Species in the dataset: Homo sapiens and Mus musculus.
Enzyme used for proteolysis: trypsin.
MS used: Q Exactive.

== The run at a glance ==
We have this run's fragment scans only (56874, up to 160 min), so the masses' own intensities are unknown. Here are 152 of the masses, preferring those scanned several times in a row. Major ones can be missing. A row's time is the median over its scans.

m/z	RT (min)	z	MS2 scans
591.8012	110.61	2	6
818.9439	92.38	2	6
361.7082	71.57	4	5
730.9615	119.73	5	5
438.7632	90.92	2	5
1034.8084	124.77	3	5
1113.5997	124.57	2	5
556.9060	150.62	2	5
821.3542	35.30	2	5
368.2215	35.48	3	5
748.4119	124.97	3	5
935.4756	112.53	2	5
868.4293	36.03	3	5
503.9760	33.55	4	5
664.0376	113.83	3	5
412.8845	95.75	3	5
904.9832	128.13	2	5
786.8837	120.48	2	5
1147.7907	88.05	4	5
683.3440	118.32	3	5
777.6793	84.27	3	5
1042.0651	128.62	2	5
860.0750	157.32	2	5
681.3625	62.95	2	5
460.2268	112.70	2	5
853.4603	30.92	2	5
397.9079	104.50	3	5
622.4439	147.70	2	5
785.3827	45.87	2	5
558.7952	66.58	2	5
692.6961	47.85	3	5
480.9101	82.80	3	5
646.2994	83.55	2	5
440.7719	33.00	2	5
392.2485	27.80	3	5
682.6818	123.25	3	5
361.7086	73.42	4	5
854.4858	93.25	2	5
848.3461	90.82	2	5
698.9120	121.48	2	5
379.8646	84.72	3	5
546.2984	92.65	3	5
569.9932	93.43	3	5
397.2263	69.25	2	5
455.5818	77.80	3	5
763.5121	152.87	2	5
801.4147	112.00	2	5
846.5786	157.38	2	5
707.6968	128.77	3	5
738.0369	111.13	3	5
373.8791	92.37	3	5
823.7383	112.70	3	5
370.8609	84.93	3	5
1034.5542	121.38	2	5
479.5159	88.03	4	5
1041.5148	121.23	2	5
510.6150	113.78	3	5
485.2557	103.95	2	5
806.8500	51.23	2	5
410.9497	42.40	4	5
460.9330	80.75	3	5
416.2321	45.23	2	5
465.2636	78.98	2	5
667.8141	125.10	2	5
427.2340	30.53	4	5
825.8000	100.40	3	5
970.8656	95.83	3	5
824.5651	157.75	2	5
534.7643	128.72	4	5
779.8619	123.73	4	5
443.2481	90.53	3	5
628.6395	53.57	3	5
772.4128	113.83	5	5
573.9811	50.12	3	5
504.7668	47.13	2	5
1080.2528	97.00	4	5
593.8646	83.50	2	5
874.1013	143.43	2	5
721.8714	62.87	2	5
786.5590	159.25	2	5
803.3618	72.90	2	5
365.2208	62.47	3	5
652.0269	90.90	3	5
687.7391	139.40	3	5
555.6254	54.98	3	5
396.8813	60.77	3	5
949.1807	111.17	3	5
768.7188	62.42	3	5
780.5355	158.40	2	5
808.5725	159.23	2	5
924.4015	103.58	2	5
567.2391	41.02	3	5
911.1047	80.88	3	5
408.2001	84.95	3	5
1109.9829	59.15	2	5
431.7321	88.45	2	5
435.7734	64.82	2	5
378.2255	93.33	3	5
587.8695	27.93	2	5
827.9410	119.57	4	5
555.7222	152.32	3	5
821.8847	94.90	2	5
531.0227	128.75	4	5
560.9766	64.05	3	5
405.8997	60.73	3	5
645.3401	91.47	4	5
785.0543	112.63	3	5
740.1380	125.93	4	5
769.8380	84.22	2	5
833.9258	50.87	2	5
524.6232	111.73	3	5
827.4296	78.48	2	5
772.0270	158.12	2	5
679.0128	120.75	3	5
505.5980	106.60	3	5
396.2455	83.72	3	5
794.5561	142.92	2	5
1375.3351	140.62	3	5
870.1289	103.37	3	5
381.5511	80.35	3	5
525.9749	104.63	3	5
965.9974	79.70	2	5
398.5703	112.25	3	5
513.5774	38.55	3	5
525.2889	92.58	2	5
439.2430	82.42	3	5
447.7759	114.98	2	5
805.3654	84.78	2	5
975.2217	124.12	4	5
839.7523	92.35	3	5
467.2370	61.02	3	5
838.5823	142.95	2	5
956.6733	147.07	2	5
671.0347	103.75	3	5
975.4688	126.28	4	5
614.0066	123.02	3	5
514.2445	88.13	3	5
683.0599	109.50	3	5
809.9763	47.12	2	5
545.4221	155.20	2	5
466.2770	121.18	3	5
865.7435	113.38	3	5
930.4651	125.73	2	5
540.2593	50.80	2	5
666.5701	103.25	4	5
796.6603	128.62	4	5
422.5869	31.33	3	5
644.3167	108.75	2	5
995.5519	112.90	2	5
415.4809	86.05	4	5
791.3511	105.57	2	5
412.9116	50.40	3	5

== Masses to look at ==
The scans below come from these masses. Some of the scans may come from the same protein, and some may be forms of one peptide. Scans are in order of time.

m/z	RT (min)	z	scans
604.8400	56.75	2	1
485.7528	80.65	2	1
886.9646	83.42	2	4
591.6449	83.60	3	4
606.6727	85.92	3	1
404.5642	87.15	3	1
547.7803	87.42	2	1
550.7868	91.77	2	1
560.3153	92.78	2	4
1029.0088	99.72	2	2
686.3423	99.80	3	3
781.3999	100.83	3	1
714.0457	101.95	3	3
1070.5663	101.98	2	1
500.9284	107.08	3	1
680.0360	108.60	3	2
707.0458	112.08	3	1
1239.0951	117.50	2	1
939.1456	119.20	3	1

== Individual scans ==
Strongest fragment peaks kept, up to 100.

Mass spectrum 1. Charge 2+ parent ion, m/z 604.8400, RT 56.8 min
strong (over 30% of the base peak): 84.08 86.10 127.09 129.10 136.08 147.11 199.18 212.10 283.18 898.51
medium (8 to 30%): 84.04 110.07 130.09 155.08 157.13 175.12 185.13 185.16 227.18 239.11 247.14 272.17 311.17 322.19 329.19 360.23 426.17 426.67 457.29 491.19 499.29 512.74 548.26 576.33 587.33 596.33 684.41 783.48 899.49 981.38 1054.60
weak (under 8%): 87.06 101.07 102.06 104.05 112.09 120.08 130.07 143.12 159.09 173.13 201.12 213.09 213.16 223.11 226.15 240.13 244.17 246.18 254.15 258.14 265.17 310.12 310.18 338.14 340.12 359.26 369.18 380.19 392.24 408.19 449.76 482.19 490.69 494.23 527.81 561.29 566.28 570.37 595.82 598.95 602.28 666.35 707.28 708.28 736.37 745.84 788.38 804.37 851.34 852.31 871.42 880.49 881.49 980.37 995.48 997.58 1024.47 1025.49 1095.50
Identified fragments: 175.12: y1 +R | 272.17: y2 +P | 329.19: y3 +G | 457.29: y4 +K | 570.37: y5 +L | 684.41: y6 +N | 783.48: y7 +V | 392.24: y7^2 | 898.51: y8 +D | 449.76: y8^2 | 997.58: y9 +V | 499.29: y9^2 | 1054.60: y10 +G | 527.81: y10^2 | 576.33: y11^2 +P | 155.08: b2 +GP | 212.10: b3 +G | 311.17: b4 +V | 880.49: b9 | 881.49: y8-NH3 | 408.19: b5-H2O | 127.09: a2 | 283.18: a4 | 254.15: int. PGV | 369.18: int. PGVD | 84.08: K-NH3 immonium | 86.10: L/I immonium | 87.06: N immonium | 112.09: R-NH3 immonium
Proposed peptide: GPGVDVNLKGPR
Reliability: near certain, 99%
Alternatives: n/a
Protein: Neuroblast differentiation-associated protein AHNAK (AHNAK, Q09666)
Probably co-isolated: LAGDHIEYYK, charge 2, m/z 604.80; its peaks: 147.11: y1 | 185.13: b2 | 310.18: y2 | 494.23: b5 | 602.28: y4 | 736.37: b7 | 1024.47: y8

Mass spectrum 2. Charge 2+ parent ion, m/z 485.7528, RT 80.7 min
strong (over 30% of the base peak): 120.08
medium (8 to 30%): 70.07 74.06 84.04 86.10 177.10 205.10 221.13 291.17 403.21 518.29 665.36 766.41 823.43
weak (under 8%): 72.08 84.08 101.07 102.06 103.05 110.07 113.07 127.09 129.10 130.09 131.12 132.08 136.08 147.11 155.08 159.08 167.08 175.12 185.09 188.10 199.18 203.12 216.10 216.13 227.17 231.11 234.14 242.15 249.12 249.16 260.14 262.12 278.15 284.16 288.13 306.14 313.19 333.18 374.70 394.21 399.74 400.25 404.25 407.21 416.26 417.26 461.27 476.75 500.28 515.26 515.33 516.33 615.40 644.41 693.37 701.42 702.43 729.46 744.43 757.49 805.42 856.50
Identified fragments: 147.11: y1 +K | 234.14: y2 +S | 291.17: y3 +G | 404.25: y4 +L | 461.27: y5 +G | 518.29: y6 +G | 665.36: y7 +F | 333.18: y7^2 | 766.41: y8 +T | 823.43: y9 +G | 205.10: b2 +FG | 306.14: b3 +T | 129.10: y1-H2O | 130.09: y1-NH3 | 216.13: y2-H2O | 500.28: y6-H2O | 374.70: y8-H2O^2 | 805.42: y9-H2O | 403.21: y9-H2O^2 | 288.13: b3-H2O | 177.10: a2 | 278.15: a3 | 476.75: p-H2O^2 | 159.08: int. GT | 221.13: int. TF-CO | 231.11: int. TF-H2O | 249.12: int. TF | 262.12: int. FGG | 74.06: T immonium | 84.08: K-NH3 immonium | 86.10: L/I immonium | 120.08: F immonium
Proposed peptide: FGTFGGLGSK
Reliability: near certain, 99%
Alternatives: n/a
Protein: Neuroblast differentiation-associated protein AHNAK (AHNAK, Q09666)

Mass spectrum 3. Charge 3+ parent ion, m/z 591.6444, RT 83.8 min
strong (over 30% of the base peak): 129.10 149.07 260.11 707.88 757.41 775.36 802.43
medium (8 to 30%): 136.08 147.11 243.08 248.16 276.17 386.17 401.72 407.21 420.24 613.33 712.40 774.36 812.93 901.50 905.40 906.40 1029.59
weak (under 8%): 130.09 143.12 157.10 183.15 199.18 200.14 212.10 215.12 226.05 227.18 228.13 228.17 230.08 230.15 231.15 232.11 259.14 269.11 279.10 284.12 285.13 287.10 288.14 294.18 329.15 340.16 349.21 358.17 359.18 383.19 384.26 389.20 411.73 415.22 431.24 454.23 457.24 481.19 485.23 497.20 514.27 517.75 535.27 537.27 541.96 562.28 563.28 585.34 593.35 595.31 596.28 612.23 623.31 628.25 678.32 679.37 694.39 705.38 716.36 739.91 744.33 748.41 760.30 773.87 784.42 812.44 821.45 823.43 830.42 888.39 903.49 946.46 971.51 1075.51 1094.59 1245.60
Identified fragments: 147.11: y1 +K | 248.16: y2 +T | 349.21: y3 +T | 420.24: y4 +A | 535.27: y5 +D | 705.38: y7 +GI | 802.43: y8 +P | 401.72: y8^2 | 901.50: y9 +V | 1029.59: y10 +K | 593.35: y12^2 +GV | 679.37: y14^2 +GD | 707.88: y15^2 +G | 757.41: y16^2 +V | 821.45: y17^2 +Q | 260.11: b2 +MQ | 359.18: b3 +V | 744.33: b8 | 129.10: y1-H2O | 130.09: y1-NH3 | 230.15: y2-H2O | 784.42: y8-H2O | 748.41: y16-H2O^2 | 812.44: y17-H2O^2 | 812.93: y17-NH3^2 | 243.08: b2-NH3 | 232.11: a2 | 157.10: int. VG | 200.14: int. QV-CO | 228.13: int. QV | 228.17: int. VK | 230.08: int. GGD | 287.10: int. GGDG | 329.15: int. VGGD | 383.19: int. PGID | 384.26: int. GVKV
Proposed peptide: MQVGGDGVKVPGIDATTK
Reliability: near certain, 99%
Alternatives: n/a
Protein: Neuroblast differentiation-associated protein AHNAK (AHNAK, Q09666)

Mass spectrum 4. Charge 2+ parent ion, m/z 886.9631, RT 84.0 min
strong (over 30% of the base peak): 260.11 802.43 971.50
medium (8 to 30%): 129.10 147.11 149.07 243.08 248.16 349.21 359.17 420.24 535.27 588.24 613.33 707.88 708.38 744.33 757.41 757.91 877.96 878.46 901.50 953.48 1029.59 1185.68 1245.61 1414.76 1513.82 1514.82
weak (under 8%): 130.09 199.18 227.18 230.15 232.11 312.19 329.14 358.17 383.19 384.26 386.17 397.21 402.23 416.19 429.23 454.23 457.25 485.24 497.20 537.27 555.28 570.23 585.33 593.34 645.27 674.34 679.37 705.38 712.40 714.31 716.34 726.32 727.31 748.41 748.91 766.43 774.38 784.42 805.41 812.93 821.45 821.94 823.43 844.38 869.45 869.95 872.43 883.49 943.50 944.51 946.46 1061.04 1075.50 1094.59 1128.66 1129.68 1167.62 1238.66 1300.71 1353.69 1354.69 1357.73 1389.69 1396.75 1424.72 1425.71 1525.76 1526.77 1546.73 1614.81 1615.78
Same neutral mass as scan 3, in a different charge state and at about the same time. Recurring here: that scan's y8, y9, y10, y12^2, y14^2, y15^2, y16^2 and y17^2.
Identified fragments: 147.11: y1 +K | 248.16: y2 +T | 349.21: y3 +T | 420.24: y4 +A | 535.27: y5 +D | 705.38: y7 +GI | 802.43: y8 +P | 901.50: y9 +V | 1029.59: y10 +K | 1128.66: y11 +V | 1185.68: y12 +G | 593.34: y12^2 | 1300.71: y13 +D | 1357.73: y14 +G | 679.37: y14^2 | 1414.76: y15 +G | 707.88: y15^2 | 1513.82: y16 +V | 757.41: y16^2 | 821.45: y17^2 +Q | 260.11: b2 +MQ | 359.17: b3 +V | 416.19: b4 +G | 588.24: b6 +GD | 645.27: b7 +G | 744.33: b8 +V | 872.43: b9 +K | 971.50: b10 +V | 1238.66: b13 +PGI | 1353.69: b14 +D | 1424.72: b15 +A | 1525.76: b16 +T | 129.10: y1-H2O | 130.09: y1-NH3 | 230.15: y2-H2O | 402.23: y4-H2O | 784.42: y8-H2O | 883.49: y9-H2O | 1396.75: y15-H2O | 748.41: y16-H2O^2 | 812.93: y17-NH3^2 | 243.08: b2-NH3 | 570.23: b6-H2O | 726.32: b8-H2O | 727.31: b8-NH3 | 953.48: b10-H2O | 232.11: a2 | 716.34: a8 | 943.50: a10 | 877.96: p-H2O^2 | 329.14: int. VGGD | 383.19: int. PGID | 384.26: int. GVKV | 454.23: int. PGIDA | 555.28: int. PGIDAT | 708.38: y15^2 isotope | 748.91: y16-H2O^2 isotope | 757.91: y16^2 isotope | 821.94: y17^2 isotope | 878.46: p-H2O^2 isotope | 1354.69: b14 isotope | 1425.71: b15 isotope | 1514.82: y16 isotope | 1526.77: b16 isotope
Proposed peptide: MQVGGDGVKVPGIDATTK
Reliability: near certain, 99%
Alternatives: n/a
Protein: Neuroblast differentiation-associated protein AHNAK (AHNAK, Q09666)

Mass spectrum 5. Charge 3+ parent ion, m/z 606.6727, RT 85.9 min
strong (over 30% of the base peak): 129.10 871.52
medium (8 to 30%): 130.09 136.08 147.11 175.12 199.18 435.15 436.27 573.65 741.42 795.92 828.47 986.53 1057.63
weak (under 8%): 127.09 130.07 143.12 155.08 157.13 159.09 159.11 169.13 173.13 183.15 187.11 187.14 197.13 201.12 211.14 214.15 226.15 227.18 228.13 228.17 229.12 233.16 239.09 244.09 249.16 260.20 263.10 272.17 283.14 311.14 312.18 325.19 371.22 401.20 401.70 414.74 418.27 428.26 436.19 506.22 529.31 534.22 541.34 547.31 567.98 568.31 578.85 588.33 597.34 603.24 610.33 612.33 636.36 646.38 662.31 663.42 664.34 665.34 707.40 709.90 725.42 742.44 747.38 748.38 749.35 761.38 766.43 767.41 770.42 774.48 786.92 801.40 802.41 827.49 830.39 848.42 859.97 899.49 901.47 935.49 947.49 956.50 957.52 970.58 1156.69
Identified fragments: 147.11: y1 +K | 260.20: y2 +L | 418.27: y4 +GT | 547.31: y5 +E | 646.38: y6 +V | 774.48: y7 +K | 871.52: y8 +P | 436.27: y8^2 | 970.58: y9 +V | 1057.63: y10 +S | 529.31: y10^2 | 1156.69: y11 +V | 578.85: y11^2 | 709.90: y13^2 +FD | 767.41: y14^2 +D | 795.92: y15^2 +G | 859.97: y16^2 +K | 573.65: y16^3 | 228.17: b2 +VK | 662.31: b6 | 761.38: b7 +V | 848.42: b8 +S | 947.49: b9 +V | 636.36: b12^2 +PKV | 129.10: y1-H2O | 130.09: y1-NH3 | 201.12: y4-NH3^2 | 786.92: y15-H2O^2 | 211.14: b2-NH3 | 830.39: b8-H2O | 401.20: int. DVSV | 435.15: int. GDFD | 612.33: int. PKVEGT
Proposed peptide: VKGDFDVSVPKVEGTLK
Reliability: near certain, 99%
Alternatives: n/a
Protein: Neuroblast differentiation-associated protein AHNAK (AHNAK, Q09666)

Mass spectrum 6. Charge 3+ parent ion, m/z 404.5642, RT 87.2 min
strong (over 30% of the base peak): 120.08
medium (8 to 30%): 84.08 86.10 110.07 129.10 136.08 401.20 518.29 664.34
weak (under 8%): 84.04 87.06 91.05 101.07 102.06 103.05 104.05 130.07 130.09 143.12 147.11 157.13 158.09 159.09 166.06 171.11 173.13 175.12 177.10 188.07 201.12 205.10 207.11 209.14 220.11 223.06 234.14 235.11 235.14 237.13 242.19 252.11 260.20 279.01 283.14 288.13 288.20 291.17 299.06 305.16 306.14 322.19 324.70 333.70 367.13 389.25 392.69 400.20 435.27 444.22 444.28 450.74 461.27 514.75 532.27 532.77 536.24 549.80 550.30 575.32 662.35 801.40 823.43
Compared with scan 2, this peptide measures about 241.18 Da heavier. Recurring here: that scan's y1, y2, y3, y5, y6 and y9.
Identified fragments: 147.11: y1 +K | 234.14: y2 +S | 291.17: y3 +G | 461.27: y5 +GL | 518.29: y6 +G | 823.43: y9 +GTF | 549.80: y11^2 +KF | 242.19: b2 +LK | 389.25: b3 +F | 129.10: y1-H2O | 130.09: y1-NH3 | 143.12: int. GL-CO | 171.11: int. GL | 177.10: int. FG-CO | 205.10: int. FG | 288.13: int. FGT-H2O | 306.14: int. FGT | 84.08: K-NH3 immonium | 86.10: L/I immonium | 120.08: F immonium
Proposed peptide: LKFGTFGGLGSK
Reliability: near certain, 99%
Alternatives: n/a
Protein: Neuroblast differentiation-associated protein AHNAK (AHNAK, Q09666)
Probably co-isolated: FYVHNDIFR, charge 3, m/z 404.20; its peaks: 175.12: y1 | 322.19: y2 | 435.27: y3 | 550.30: y4 | 664.34: y5 | 801.40: y6

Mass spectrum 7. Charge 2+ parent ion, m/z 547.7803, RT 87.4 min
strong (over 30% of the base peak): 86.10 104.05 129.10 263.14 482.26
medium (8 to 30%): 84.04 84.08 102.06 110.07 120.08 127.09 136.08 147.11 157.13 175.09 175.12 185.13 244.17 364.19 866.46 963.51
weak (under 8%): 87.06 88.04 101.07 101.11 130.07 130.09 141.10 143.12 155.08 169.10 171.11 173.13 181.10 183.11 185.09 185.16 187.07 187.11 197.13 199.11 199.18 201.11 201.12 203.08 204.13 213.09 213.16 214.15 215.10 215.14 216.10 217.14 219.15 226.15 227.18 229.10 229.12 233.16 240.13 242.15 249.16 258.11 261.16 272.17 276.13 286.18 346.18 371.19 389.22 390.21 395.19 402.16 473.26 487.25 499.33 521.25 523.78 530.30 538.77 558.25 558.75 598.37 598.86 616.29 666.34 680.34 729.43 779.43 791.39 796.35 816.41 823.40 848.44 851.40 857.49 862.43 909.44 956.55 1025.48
Identified fragments: 147.11: y1 +K | 244.17: y2 +P | 666.34: y6 | 779.43: y7 +L | 866.46: y8 +S | 963.51: y9 +P | 482.26: y9^2 | 229.10: b2 +MP | 851.40: b8 | 129.10: y1-H2O | 130.09: y1-NH3 | 226.15: y2-H2O | 249.16: y5-H2O^2 | 473.26: y9-H2O^2 | 201.11: a2 | 823.40: a8 | 538.77: p-H2O^2 | 84.08: K-NH3 immonium | 86.10: L/I immonium | 101.11: K immonium | 104.05: M immonium
Proposed peptide: MPSLEISAPK with a sodium ion in place of a proton (+21.982 Da); the site is not settled
Reliability: very likely, 90%
Alternatives: n/a
Protein: Neuroblast differentiation-associated protein AHNAK (AHNAK, Q09666)

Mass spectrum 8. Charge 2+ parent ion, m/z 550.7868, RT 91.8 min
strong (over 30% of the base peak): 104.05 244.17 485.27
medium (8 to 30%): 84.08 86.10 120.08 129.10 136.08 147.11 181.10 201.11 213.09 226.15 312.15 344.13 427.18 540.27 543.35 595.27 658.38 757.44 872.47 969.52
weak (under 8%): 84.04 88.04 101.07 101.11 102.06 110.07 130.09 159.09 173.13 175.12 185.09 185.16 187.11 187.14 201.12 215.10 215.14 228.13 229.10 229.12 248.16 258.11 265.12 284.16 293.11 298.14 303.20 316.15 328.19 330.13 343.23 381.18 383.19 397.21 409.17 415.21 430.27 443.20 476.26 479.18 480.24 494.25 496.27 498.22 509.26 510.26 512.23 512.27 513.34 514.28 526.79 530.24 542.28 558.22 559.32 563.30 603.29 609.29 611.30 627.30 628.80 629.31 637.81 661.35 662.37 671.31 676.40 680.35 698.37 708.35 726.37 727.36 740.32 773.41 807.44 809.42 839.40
Identified fragments: 147.11: y1 +K | 244.17: y2 +P | 343.23: y3 +V | 430.27: y4 +S | 543.35: y5 +I | 658.38: y6 +D | 757.44: y7 +V | 872.47: y8 +D | 969.52: y9 +P | 485.27: y9^2 | 229.10: b2 +MP | 344.13: b3 +D | 558.22: b5 +VD | 671.31: b6 +I | 129.10: y1-H2O | 130.09: y1-NH3 | 226.15: y2-H2O | 476.26: y9-H2O^2 | 740.32: b7-H2O | 839.40: b8-H2O | 201.11: a2 | 542.28: p-NH3^2 | 173.13: int. IS-CO | 185.09: int. PD-CO | 187.11: int. SV | 201.12: int. IS | 213.09: int. PD | 215.10: int. DV | 229.12: int. DI | 284.16: int. SVP | 298.14: int. DIS-H2O | 312.15: int. PDV | 316.15: int. DIS | 328.19: int. VDI | 330.13: int. DVD | 427.18: int. PDVD | 540.27: int. PDVDI | 627.30: int. PDVDIS | 84.08: K-NH3 immonium | 86.10: L/I immonium | 88.04: D immonium | 101.11: K immonium | 104.05: M immonium
Proposed peptide: MPDVDISVPK
Reliability: near certain, 99%
Alternatives: n/a
Protein: Neuroblast differentiation-associated protein AHNAK (AHNAK, Q09666)

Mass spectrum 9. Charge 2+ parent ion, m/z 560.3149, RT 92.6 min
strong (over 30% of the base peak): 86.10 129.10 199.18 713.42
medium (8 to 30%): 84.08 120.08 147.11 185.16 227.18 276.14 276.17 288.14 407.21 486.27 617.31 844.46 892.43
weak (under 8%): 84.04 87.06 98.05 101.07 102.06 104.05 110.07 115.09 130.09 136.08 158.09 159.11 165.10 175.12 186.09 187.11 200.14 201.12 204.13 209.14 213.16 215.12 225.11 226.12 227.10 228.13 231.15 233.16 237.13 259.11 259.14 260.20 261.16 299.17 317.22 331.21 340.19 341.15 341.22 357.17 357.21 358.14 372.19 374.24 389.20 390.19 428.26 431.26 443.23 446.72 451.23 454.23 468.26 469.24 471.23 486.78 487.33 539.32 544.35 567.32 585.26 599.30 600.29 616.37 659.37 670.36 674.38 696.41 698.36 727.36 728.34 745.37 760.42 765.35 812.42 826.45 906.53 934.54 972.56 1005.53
Identified fragments: 147.11: y1 +K | 260.20: y2 +I | 374.24: y3 +N | 487.33: y4 +I | 616.37: y5 +E | 713.42: y6 +P | 357.21: y6^2 | 844.46: y7 +M | 972.56: y8 +K | 486.78: y8^2 | 276.17: b2 +FK | 407.21: b3 +M | 129.10: y1-H2O | 130.09: y1-NH3 | 826.45: y7-H2O | 259.14: b2-NH3 | 389.20: b3-H2O | 341.22: int. INI | 358.14: int. MPE | 454.23: int. PEIN | 471.23: int. MPEI | 567.32: int. PEINI | 84.04: E-H2O immonium | 84.08: K-NH3 immonium | 86.10: L/I immonium | 87.06: N immonium | 102.06: E immonium | 104.05: M immonium | 120.08: F immonium
Proposed peptide: FKMPEINIK
Reliability: near certain, 99%
Alternatives: n/a
Protein: Neuroblast differentiation-associated protein AHNAK (AHNAK, Q09666)
Probably co-isolated: LIFQMPQNK, charge 2, m/z 559.80; its peaks: 227.18: b2 | 261.16: y2 | 486.27: y4 | 617.31: y5 | 745.37: y6 | 892.43: y7

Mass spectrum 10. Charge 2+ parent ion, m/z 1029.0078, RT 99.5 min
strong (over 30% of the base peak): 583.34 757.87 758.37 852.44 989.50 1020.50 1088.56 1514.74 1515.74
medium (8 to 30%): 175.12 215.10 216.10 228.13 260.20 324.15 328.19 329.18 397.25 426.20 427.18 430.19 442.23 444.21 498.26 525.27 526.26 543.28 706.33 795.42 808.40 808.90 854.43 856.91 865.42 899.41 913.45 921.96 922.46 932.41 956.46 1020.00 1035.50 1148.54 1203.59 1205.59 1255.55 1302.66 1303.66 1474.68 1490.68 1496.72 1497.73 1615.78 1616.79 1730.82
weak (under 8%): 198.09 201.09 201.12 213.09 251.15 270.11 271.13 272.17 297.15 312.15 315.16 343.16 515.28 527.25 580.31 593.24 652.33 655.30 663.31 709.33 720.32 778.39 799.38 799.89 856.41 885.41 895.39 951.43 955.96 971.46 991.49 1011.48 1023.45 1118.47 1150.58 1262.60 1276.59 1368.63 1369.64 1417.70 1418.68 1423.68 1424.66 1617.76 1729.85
Identified fragments: 260.20: y2 +LK | 397.25: y3 +H | 583.34: y4 +W | 795.42: y6 +PD | 852.44: y7 +G | 989.50: y8 +H | 1088.56: y9 +V | 1203.59: y10 +D | 1302.66: y11 +V | 1417.70: y12 +D | 1514.74: y13 +P | 757.87: y13^2 | 1615.78: y14 +T | 808.40: y14^2 | 865.42: y15^2 +N | 921.96: y16^2 +I | 215.10: b2 +VD | 328.19: b3 +I | 442.23: b4 +N | 543.28: b5 +T | 854.43: b8 +PDV | 1205.59: b11 +DVH | 1262.60: b12 +G | 1474.68: b14 +PD | 899.41: b16^2 +WH | 955.96: b17^2 +L | 778.39: y6-NH3 | 1496.72: y13-H2O | 799.89: y14-NH3^2 | 856.41: y15-H2O^2 | 856.91: y15-NH3^2 | 913.45: y16-NH3^2 | 525.27: b5-H2O | 526.26: b5-NH3 | 515.28: a5 | 1020.00: p-H2O^2 | 1020.50: p-NH3^2 | 198.09: int. NT-H2O | 213.09: int. PD | 216.10: int. NT | 228.13: int. IN | 251.15: int. HL | 270.11: int. GPD | 312.15: int. PDV | 324.15: int. WH | 329.18: int. INT | 343.16: int. DIN | 427.18: int. PDVD | 444.21: int. DINT | 663.31: int. PDVDVH | 758.37: y13^2 isotope | 808.90: y14^2 isotope | 922.46: y16^2 isotope | 956.46: b17^2 isotope | 1303.66: y11 isotope | 1497.73: y13-H2O isotope | 1515.74: y13 isotope | 1616.79: y14 isotope
Proposed peptide: VDINTPDVDVHGPDWHLK
Reliability: near certain, 99%
Alternatives: n/a
Protein: Neuroblast differentiation-associated protein AHNAK (AHNAK, Q09666)

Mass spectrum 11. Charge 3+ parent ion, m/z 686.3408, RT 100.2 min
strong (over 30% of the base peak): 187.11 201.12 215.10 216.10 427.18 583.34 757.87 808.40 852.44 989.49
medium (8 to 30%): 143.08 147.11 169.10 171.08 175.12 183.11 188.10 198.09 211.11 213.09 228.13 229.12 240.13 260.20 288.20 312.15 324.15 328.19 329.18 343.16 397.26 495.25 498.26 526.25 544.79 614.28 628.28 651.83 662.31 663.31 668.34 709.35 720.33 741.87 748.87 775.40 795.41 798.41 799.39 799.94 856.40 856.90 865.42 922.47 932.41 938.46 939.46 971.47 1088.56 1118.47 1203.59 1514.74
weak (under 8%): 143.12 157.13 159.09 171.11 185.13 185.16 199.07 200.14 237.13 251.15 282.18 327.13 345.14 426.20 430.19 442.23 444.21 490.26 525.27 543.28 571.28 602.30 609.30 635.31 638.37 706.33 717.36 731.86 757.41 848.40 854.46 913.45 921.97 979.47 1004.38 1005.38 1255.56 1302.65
Same neutral mass as scan 10, at another charge. Shared peaks include scan 10's y9, y10, y11, y13, y13^2, y14^2, y15^2 and y16^2.
Identified fragments: 147.11: y1 +K | 260.20: y2 +L | 397.26: y3 +H | 583.34: y4 +W | 795.41: y6 +PD | 852.44: y7 +G | 989.49: y8 +H | 495.25: y8^2 | 1088.56: y9 +V | 544.79: y9^2 | 1203.59: y10 +D | 602.30: y10^2 | 1302.65: y11 +V | 651.83: y11^2 | 709.35: y12^2 +D | 1514.74: y13 +P | 757.87: y13^2 | 808.40: y14^2 +T | 865.42: y15^2 +N | 921.97: y16^2 +I | 979.47: y17^2 +D | 215.10: b2 +VD | 328.19: b3 +I | 442.23: b4 +N | 543.28: b5 +T | 748.87: y13-H2O^2 | 799.39: y14-H2O^2 | 856.40: y15-H2O^2 | 856.90: y15-NH3^2 | 913.45: y16-NH3^2 | 525.27: b5-H2O | 526.25: b5-NH3 | 187.11: a2 | 188.10: int. NT-CO | 198.09: int. NT-H2O | 200.14: int. IN-CO | 201.12: int. DI-CO | 213.09: int. PD | 216.10: int. NT | 228.13: int. IN | 229.12: int. DI | 237.13: int. VH | 251.15: int. HL | 312.15: int. PDV | 324.15: int. WH | 329.18: int. INT | 343.16: int. DIN | 427.18: int. PDVD | 444.21: int. DINT | 663.31: int. PDVDVH | 159.09: W immonium | 922.47: y16^2 isotope
Proposed peptide: VDINTPDVDVHGPDWHLK
Reliability: near certain, 99%
Alternatives: n/a
Protein: Neuroblast differentiation-associated protein AHNAK (AHNAK, Q09666)

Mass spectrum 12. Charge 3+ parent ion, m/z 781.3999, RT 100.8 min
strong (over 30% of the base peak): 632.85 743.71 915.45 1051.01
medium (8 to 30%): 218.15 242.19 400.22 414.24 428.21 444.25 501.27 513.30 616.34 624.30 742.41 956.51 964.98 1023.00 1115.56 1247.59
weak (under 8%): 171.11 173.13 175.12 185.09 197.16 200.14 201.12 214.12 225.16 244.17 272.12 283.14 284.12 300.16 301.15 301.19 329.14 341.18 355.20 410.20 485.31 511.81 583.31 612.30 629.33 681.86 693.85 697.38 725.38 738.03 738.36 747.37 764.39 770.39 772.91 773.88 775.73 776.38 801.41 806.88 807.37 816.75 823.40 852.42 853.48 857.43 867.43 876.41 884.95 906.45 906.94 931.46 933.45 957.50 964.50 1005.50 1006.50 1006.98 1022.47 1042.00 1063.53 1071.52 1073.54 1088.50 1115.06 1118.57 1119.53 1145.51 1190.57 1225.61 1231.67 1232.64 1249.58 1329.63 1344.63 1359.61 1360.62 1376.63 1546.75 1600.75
Identified fragments: 218.15: y2 +AK | 444.25: y4 +PE | 501.27: y5 +G | 629.33: y6 +Q | 742.41: y7 +L | 857.43: y8 +D | 956.51: y9 +V | 1190.57: y11 +PD(na) | 1247.59: y12 +G | 624.30: y12^2 | 1376.63: y13 +E | 1546.75: y15 +GL | 773.88: y15^2 | 823.40: y16^2 +V | 915.45: y18^2 +PS | 964.98: y19^2 +V | 1051.01: y21^2 +GD | 1115.06: y22^2 +K | 743.71: y22^3 | 242.19: b2 +IK | 414.24: b4 +GD | 513.30: b5 +V | 853.48: b9 | 693.85: b14^2 | 200.14: y2-H2O | 201.12: y2-NH3 | 612.30: y6-NH3 | 725.38: y7-NH3 | 1359.61: y13-NH3 | 906.94: y18-NH3^2 | 1042.00: y21-H2O^2 | 225.16: b2-NH3 | 1231.67: b13-H2O | 1232.64: b13-NH3 | 616.34: b13-H2O^2 | 485.31: a5 | 775.73: p-NH3^3 | 171.11: int. GL | 185.09: int. PS | 272.12: int. GDV | 283.14: int. QGP | 284.12: int. EGP | 300.16: int. GLE | 301.15: int. KGD | 341.18: int. PSVG | 400.22: int. KGDV | 583.31: int. PSVGLE | 1115.56: y22^2 isotope | 1360.62: y13-NH3 isotope
Proposed peptide: IKGDVPSVGLEGPDVDLQGPEAK with a sodium ion in place of a proton (+21.982 Da) (unlocalised)
Reliability: very likely, 90%
Alternatives: n/a
Protein: Neuroblast differentiation-associated protein AHNAK (AHNAK, Q09666)

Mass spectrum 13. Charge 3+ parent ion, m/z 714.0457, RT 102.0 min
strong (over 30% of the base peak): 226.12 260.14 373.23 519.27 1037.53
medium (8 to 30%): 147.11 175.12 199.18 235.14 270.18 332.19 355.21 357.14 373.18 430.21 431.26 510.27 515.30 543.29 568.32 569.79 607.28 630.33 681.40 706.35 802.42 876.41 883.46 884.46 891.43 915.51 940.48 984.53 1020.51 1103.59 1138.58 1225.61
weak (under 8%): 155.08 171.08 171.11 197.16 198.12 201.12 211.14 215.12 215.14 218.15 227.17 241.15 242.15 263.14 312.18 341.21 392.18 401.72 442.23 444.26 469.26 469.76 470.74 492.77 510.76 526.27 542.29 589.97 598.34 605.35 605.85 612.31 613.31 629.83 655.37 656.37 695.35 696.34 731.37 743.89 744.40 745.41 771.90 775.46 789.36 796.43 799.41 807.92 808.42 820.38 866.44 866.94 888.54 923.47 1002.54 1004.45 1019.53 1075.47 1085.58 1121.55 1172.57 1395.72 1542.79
Identified fragments: 147.11: y1 +K | 218.15: y2 +A | 332.19: y3 +N | 431.26: y4 +V | 568.32: y5 +H | 681.40: y6 +L | 796.43: y7 +D | 883.46: y8 +S | 940.48: y9 +G | 470.74: y9^2 | 1037.53: y10 +P | 519.27: y10^2 | 1138.58: y11 +T | 569.79: y11^2 | 1225.61: y12 +S | 613.31: y12^2 | 1395.72: y14 +GI | 1542.79: y15 +F | 771.90: y15^2 | 884.46: y17^2 +PQ | 589.97: y17^3 | 260.14: b2 +MK | 373.23: b3 +L | 745.41: b6 +PQF | 802.42: b7 +G | 401.72: b7^2 | 915.51: b8 +I | 1002.54: b9 +S | 1103.59: b10 +T | 201.12: y2-NH3 | 866.44: y8-NH3 | 1019.53: y10-H2O | 1020.51: y10-NH3 | 510.27: y10-H2O^2 | 510.76: y10-NH3^2 | 1121.55: y11-NH3 | 355.21: b3-H2O | 984.53: b9-H2O | 492.77: b9-H2O^2 | 1085.58: b10-H2O | 543.29: b10-H2O^2 | 155.08: int. PG | 171.11: int. GI | 198.12: int. PQ-CO | 211.14: int. LP | 226.12: int. PQ | 357.14: int. PGSD | 373.18: int. PQF | 430.21: int. PQFG | 607.28: int. PGSDLH | 630.33: int. PQFGIS
Proposed peptide: MKLPQFGISTPGSDLHVNAK
Reliability: near certain, 99%
Alternatives: n/a
Protein: Neuroblast differentiation-associated protein AHNAK (AHNAK, Q09666)

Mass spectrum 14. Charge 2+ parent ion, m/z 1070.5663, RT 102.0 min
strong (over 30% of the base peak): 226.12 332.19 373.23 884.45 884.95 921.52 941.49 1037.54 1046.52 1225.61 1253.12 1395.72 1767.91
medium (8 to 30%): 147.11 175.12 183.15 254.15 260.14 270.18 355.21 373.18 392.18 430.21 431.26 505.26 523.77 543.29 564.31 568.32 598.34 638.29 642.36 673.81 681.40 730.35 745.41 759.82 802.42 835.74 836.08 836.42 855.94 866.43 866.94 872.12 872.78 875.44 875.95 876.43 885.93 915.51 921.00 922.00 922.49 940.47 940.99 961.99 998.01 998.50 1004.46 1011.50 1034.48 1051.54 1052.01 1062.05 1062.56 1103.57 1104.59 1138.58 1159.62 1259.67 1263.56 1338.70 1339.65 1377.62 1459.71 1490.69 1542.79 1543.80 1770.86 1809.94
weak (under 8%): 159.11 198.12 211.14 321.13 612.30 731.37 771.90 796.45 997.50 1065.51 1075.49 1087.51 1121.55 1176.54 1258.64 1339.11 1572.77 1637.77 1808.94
Same neutral mass as scan 13, in a different charge state and at about the same time. Shared peaks include scan 13's y9, y10, y11, y12, y14, y15, y15^2 and y17^2.
Identified fragments: 147.11: y1 +K | 332.19: y3 +NA | 431.26: y4 +V | 568.32: y5 +H | 681.40: y6 +L | 940.47: y9 +GSD | 1037.54: y10 +P | 1138.58: y11 +T | 1225.61: y12 +S | 1338.70: y13 +I | 1395.72: y14 +G | 1542.79: y15 +F | 771.90: y15^2 | 1767.91: y17 +PQ | 884.45: y17^2 | 940.99: y18^2 +L | 260.14: b2 +MK | 373.23: b3 +L | 598.34: b5 +PQ | 745.41: b6 +F | 802.42: b7 +G | 915.51: b8 +I | 1459.71: b14 | 1808.94: b17 +LHV | 961.99: b18^2 +N | 997.50: b19^2 +A | 866.43: y8-NH3 | 1121.55: y11-NH3 | 875.44: y17-H2O^2 | 875.95: y17-NH3^2 | 355.21: b3-H2O | 543.29: b10-H2O^2 | 1062.05: p-NH3^2 | 183.15: int. LP-CO | 198.12: int. PQ-CO | 211.14: int. LP | 226.12: int. PQ | 373.18: int. PQF | 430.21: int. PQFG | 884.95: y17^2 isotope | 941.49: y18^2 isotope | 998.01: b19^2 isotope | 1543.80: y15 isotope | 1809.94: b17 isotope
Proposed peptide: MKLPQFGISTPGSDLHVNAK
Reliability: near certain, 99%
Alternatives: n/a
Protein: Neuroblast differentiation-associated protein AHNAK (AHNAK, Q09666)

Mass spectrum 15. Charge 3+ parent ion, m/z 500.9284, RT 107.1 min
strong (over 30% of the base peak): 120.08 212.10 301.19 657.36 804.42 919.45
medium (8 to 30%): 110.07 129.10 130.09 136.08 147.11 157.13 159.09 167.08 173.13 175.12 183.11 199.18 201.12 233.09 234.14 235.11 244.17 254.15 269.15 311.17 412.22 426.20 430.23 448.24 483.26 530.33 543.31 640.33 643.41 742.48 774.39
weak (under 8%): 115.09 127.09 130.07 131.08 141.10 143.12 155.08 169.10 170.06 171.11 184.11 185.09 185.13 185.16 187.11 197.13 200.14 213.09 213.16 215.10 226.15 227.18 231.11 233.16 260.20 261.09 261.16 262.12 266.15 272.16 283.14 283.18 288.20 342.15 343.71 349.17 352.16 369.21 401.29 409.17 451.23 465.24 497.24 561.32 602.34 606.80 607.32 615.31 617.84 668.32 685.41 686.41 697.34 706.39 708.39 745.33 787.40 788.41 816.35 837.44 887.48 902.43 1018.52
Identified fragments: 147.11: y1 +K | 244.17: y2 +P | 301.19: y3 +G | 430.23: y4 +E | 543.31: y5 +L | 657.36: y6 +N | 804.42: y7 +F | 919.45: y8 +D | 1018.52: y9 +V | 615.31: y11^2 +PN | 201.12: b2 +IS | 272.16: b3 +A | 369.21: b4 +P | 483.26: b5 +N | 129.10: y1-H2O | 130.09: y1-NH3 | 226.15: y2-H2O | 283.18: y3-H2O | 412.22: y4-H2O | 640.33: y6-NH3 | 787.40: y7-NH3 | 902.43: y8-NH3 | 606.80: y11-NH3^2 | 183.11: b2-H2O | 254.15: b3-H2O | 173.13: a2 | 127.09: int. GP-CO | 141.10: int. AP-CO | 155.08: int. GP | 169.10: int. AP | 184.11: int. PN-CO | 187.11: int. VD-CO | 212.10: int. PN | 215.10: int. VD | 262.12: int. FN | 283.14: int. APN | 311.17: int. PNV | 426.20: int. PNVD | 120.08: F immonium
Proposed peptide: ISAPNVDFNLEGPK
Reliability: near certain, 99%
Alternatives: n/a
Protein: Neuroblast differentiation-associated protein AHNAK (AHNAK, Q09666)

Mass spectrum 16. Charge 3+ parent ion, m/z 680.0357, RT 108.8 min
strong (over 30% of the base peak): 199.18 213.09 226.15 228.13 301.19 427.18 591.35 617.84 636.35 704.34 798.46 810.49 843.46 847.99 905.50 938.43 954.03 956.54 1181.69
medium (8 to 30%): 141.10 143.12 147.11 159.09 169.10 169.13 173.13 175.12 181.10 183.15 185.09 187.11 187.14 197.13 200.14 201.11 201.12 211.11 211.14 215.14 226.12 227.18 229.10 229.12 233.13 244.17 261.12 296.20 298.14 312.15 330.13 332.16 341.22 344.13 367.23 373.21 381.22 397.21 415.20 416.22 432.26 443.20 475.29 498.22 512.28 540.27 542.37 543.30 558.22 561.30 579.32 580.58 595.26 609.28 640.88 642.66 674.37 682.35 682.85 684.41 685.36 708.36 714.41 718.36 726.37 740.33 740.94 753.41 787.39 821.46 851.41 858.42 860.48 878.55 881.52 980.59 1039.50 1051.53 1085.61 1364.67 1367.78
Against scan 8, the neutral mass is about 937.53 Da heavier. Recurring here: scan 8's b2, b3, b5, y1 and y2. Moved by the same mass, divided by the ion's charge: that scan's y4 to 1367.78 (y13 here), y9^2 to 954.03 (y18^2 here).
Identified fragments: 147.11: y1 +K | 244.17: y2 +P | 301.19: y3 +G | 542.37: y5 +LK | 714.41: y7 +GD | 843.46: y8 +E | 956.54: y9 +I | 1181.69: y11 +PK | 591.35: y11^2 | 640.88: y12^2 +V | 1367.78: y13 +S | 684.41: y13^2 | 740.94: y14^2 +I | 798.46: y15^2 +D | 847.99: y16^2 +V | 905.50: y17^2 +D | 954.03: y18^2 +P | 636.35: y18^3 | 229.10: b2 +MP | 344.13: b3 +D | 443.20: b4 +V | 558.22: b5 +D | 226.15: y2-H2O | 740.33: b7-H2O | 1364.67: b13-NH3 | 682.35: b13-H2O^2 | 682.85: b13-NH3^2 | 201.11: a2 | 415.20: a4 | 312.15: int. PDV | 330.13: int. DVD | 427.18: int. PDVD | 540.27: int. PDVDI
Proposed peptide: MPDVDISVPKIEGDLKGPK
Reliability: near certain, 99%
Alternatives: n/a
Protein: Neuroblast differentiation-associated protein AHNAK (AHNAK, Q09666)

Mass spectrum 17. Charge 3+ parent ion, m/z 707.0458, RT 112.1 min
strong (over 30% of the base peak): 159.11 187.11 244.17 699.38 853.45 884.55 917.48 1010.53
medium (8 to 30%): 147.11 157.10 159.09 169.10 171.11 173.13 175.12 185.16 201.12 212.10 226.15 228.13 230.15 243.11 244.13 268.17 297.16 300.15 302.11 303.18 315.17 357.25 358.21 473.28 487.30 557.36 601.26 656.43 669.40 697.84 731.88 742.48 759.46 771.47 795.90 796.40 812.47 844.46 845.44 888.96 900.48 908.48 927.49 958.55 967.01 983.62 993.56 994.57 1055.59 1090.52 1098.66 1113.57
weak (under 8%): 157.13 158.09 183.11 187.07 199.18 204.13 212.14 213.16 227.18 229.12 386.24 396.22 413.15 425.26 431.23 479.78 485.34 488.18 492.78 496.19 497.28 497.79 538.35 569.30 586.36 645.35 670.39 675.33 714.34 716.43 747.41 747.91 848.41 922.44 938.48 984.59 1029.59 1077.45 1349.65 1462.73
Identified fragments: 147.11: y1 +K | 244.17: y2 +P | 357.25: y3 +L | 485.34: y4 +K | 742.48: y7 +GSI | 958.55: y9 +SE | 479.78: y9^2 | 1029.59: y10 +A | 747.41: y14^2 | 853.45: y16^2 +PD | 888.96: y17^2 +A | 917.48: y18^2 +G | 967.01: y19^2 +V | 1010.53: y20^2 +S | 187.11: b2 +VS | 938.48: b19^2 | 226.15: y2-H2O | 908.48: y18-H2O^2 | 169.10: b2-H2O | 268.17: b3-H2O | 396.22: b5-H2O | 159.11: a2 | 228.13: int. VGA | 244.13: int. SVG | 315.17: int. SVGA | 386.24: int. GSIK | 747.91: y14^2 isotope
Proposed peptide: VSVGAPDLSLEASEGSIKLPK and a sodium ion in place of a proton (+21.982 Da), position not fixed by the fragments
Reliability: very likely, 90%
Alternatives: n/a
Protein: Neuroblast differentiation-associated protein AHNAK (AHNAK, Q09666)

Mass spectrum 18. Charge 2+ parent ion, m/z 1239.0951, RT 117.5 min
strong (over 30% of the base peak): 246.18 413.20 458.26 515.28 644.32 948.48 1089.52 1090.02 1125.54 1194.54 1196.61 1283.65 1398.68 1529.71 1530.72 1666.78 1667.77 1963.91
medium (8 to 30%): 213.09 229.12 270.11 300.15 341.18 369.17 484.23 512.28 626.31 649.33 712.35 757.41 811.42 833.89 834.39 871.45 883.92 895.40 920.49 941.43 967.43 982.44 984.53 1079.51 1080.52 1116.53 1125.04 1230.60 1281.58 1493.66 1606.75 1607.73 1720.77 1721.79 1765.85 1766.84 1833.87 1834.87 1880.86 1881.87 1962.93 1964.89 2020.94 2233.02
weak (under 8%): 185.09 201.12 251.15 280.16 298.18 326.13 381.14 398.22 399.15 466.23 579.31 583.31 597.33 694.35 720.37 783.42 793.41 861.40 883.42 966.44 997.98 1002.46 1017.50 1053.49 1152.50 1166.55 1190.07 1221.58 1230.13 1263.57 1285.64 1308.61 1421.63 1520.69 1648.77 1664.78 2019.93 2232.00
Identified fragments: 246.18: y2 +VK | 458.26: y4 +PD | 515.28: y5 +G | 644.32: y6 +E | 757.41: y7 +I | 871.45: y8 +N | 984.53: y9 +I | 1196.61: y11 +PD | 1283.65: y12 +S | 1398.68: y13 +D | 1529.71: y14 +M | 1666.78: y15 +H | 833.89: y15^2 | 1765.85: y16 +V | 883.42: y16^2 | 1880.86: y17 +D | 1089.52: y20^2 +PSL | 1125.04: y21^2 +A | 229.12: b2 +VE | 300.15: b3 +A | 484.23: b5 +PS | 597.33: b6 +L | 712.35: b7 +D | 811.42: b8 +V | 948.48: b9 +H | 1079.51: b10 +M | 1194.54: b11 +D | 1281.58: b12 +S | 1493.66: b14 +PD | 1606.75: b15 +I | 1720.77: b16 +N | 1833.87: b17 +I | 1962.93: b18 +E | 2019.93: b19 +G | 2232.00: b21 +PD | 1116.53: b21^2 | 626.31: y6-H2O | 1648.77: y15-H2O | 1080.52: y20-H2O^2 | 466.23: b5-H2O | 579.31: b6-H2O | 694.35: b7-H2O | 793.41: b8-H2O | 1263.57: b12-H2O | 201.12: a2 | 783.42: a8 | 920.49: a9 | 1166.55: a11 | 1230.60: p-NH3^2 | 185.09: int. PS | 213.09: int. PD | 270.11: int. GPD | 280.16: int. PSL-H2O | 298.18: int. PSL | 369.17: int. GPDV | 399.15: int. EGPD | 413.20: int. PSLD | 649.33: int. PSLDVH | 834.39: y15^2 isotope | 883.92: y16^2 isotope | 1090.02: y20^2 isotope | 1125.54: y21^2 isotope | 1530.72: y14 isotope | 1667.77: y15 isotope | 1766.84: y16 isotope | 1834.87: b17 isotope | 1881.87: y17 isotope | 2020.94: b19 isotope | 2233.02: b21 isotope
Proposed peptide: VEAPSLDVHMDSPDINIEGPDVK
Reliability: near certain, 99%
Alternatives: n/a
Protein: Neuroblast differentiation-associated protein AHNAK (AHNAK, Q09666)

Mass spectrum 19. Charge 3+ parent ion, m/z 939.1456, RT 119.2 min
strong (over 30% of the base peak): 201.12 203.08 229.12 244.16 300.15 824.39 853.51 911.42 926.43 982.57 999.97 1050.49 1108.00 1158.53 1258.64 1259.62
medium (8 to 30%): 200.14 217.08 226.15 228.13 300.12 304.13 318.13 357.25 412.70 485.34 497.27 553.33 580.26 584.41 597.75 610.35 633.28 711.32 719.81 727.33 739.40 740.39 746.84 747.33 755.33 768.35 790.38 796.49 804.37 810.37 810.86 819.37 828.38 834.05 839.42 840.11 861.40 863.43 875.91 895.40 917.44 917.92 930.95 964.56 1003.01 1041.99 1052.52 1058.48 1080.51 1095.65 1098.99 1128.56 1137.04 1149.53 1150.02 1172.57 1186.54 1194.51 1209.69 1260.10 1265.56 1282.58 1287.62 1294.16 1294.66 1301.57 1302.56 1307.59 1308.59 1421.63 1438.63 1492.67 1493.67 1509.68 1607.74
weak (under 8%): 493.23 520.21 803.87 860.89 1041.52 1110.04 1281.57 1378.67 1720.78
Compared with scan 18, this peptide measures about 338.24 Da heavier. Shared peaks include scan 18's b2, b3, b12, b14 and b16. Shifted by that mass: scan 18's y2 to 584.41 (y5 here), y4 to 796.49 (y7 here), y5 to 853.51 (y8 here), y6 to 982.57 (y9 here), y7 to 1095.65 (y10 here).
Identified fragments: 244.16: y2 +PK | 357.25: y3 +I | 485.34: y4 +K | 584.41: y5 +V | 796.49: y7 +PD | 853.51: y8 +G | 982.57: y9 +E | 1095.65: y10 +I | 1209.69: y11 +N | 1003.01: y18^2 | 1110.04: y20^2 +DV | 1258.64: y23^2 +PSL | 1294.16: y24^2 +A | 229.12: b2 +VE | 300.15: b3 +A | 1281.57: b12 | 1493.67: b14 +PD | 747.33: b14^2 | 803.87: b15^2 +I | 1720.78: b16 +N | 860.89: b16^2 | 917.44: b17^2 +I | 226.15: y2-H2O | 964.56: y9-H2O | 1050.49: b20-NH3^2 | 1108.00: b21-NH3^2 | 201.12: a2 | 300.12: int. DSP | 553.33: int. PDVKI | 804.37: b15^2 isotope | 1282.58: b12 isotope | 1294.66: y24^2 isotope
Proposed peptide: VEAPSLDVHMDSPDINIEGPDVKIPK
Reliability: near certain, 99%
Alternatives: n/a
Protein: Neuroblast differentiation-associated protein AHNAK (AHNAK, Q09666)

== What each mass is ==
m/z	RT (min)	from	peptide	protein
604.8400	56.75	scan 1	GPGVDVNLKGPR	AHNAK
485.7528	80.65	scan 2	FGTFGGLGSK	AHNAK
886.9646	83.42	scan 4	MQVGGDGVKVPGIDATTK	AHNAK
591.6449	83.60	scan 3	MQVGGDGVKVPGIDATTK	AHNAK
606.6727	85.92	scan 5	VKGDFDVSVPKVEGTLK	AHNAK
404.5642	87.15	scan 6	LKFGTFGGLGSK	AHNAK
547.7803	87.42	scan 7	MPSLEISAPK, carrying a sodium ion in place of a proton (+21.982 Da) at an undetermined site	AHNAK
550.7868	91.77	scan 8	MPDVDISVPK	AHNAK
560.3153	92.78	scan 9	FKMPEINIK	AHNAK
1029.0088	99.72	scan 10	VDINTPDVDVHGPDWHLK	AHNAK
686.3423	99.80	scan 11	VDINTPDVDVHGPDWHLK	AHNAK
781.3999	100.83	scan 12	IKGDVPSVGLEGPDVDLQGPEAK and a sodium ion in place of a proton (+21.982 Da), position not fixed by the fragments	AHNAK
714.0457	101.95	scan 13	MKLPQFGISTPGSDLHVNAK	AHNAK
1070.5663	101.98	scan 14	MKLPQFGISTPGSDLHVNAK	AHNAK
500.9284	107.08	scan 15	ISAPNVDFNLEGPK	AHNAK
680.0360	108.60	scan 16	MPDVDISVPKIEGDLKGPK	AHNAK
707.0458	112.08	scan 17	VSVGAPDLSLEASEGSIKLPK plus a sodium ion in place of a proton (+21.982 Da), site not determined	AHNAK
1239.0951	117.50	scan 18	VEAPSLDVHMDSPDINIEGPDVK	AHNAK
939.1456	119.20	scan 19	VEAPSLDVHMDSPDINIEGPDVKIPK	AHNAK

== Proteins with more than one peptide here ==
- Scans 1, 2, 3, 4, 5, 6, 7, 8, 9, 10, 11, 12, 13, 14, 15, 16, 17, 18 and 19: 16 peptides of Neuroblast differentiation-associated protein AHNAK (AHNAK, Q09666). These scans cover residues 4762-4779, 4837-4845, 4863-4879, 4906-4915, 4949-4974, 5145-5163, 5208-5230, 5338-5355, 5385-5425, 5435-5460 and 5820-5831 of its 5890 residues.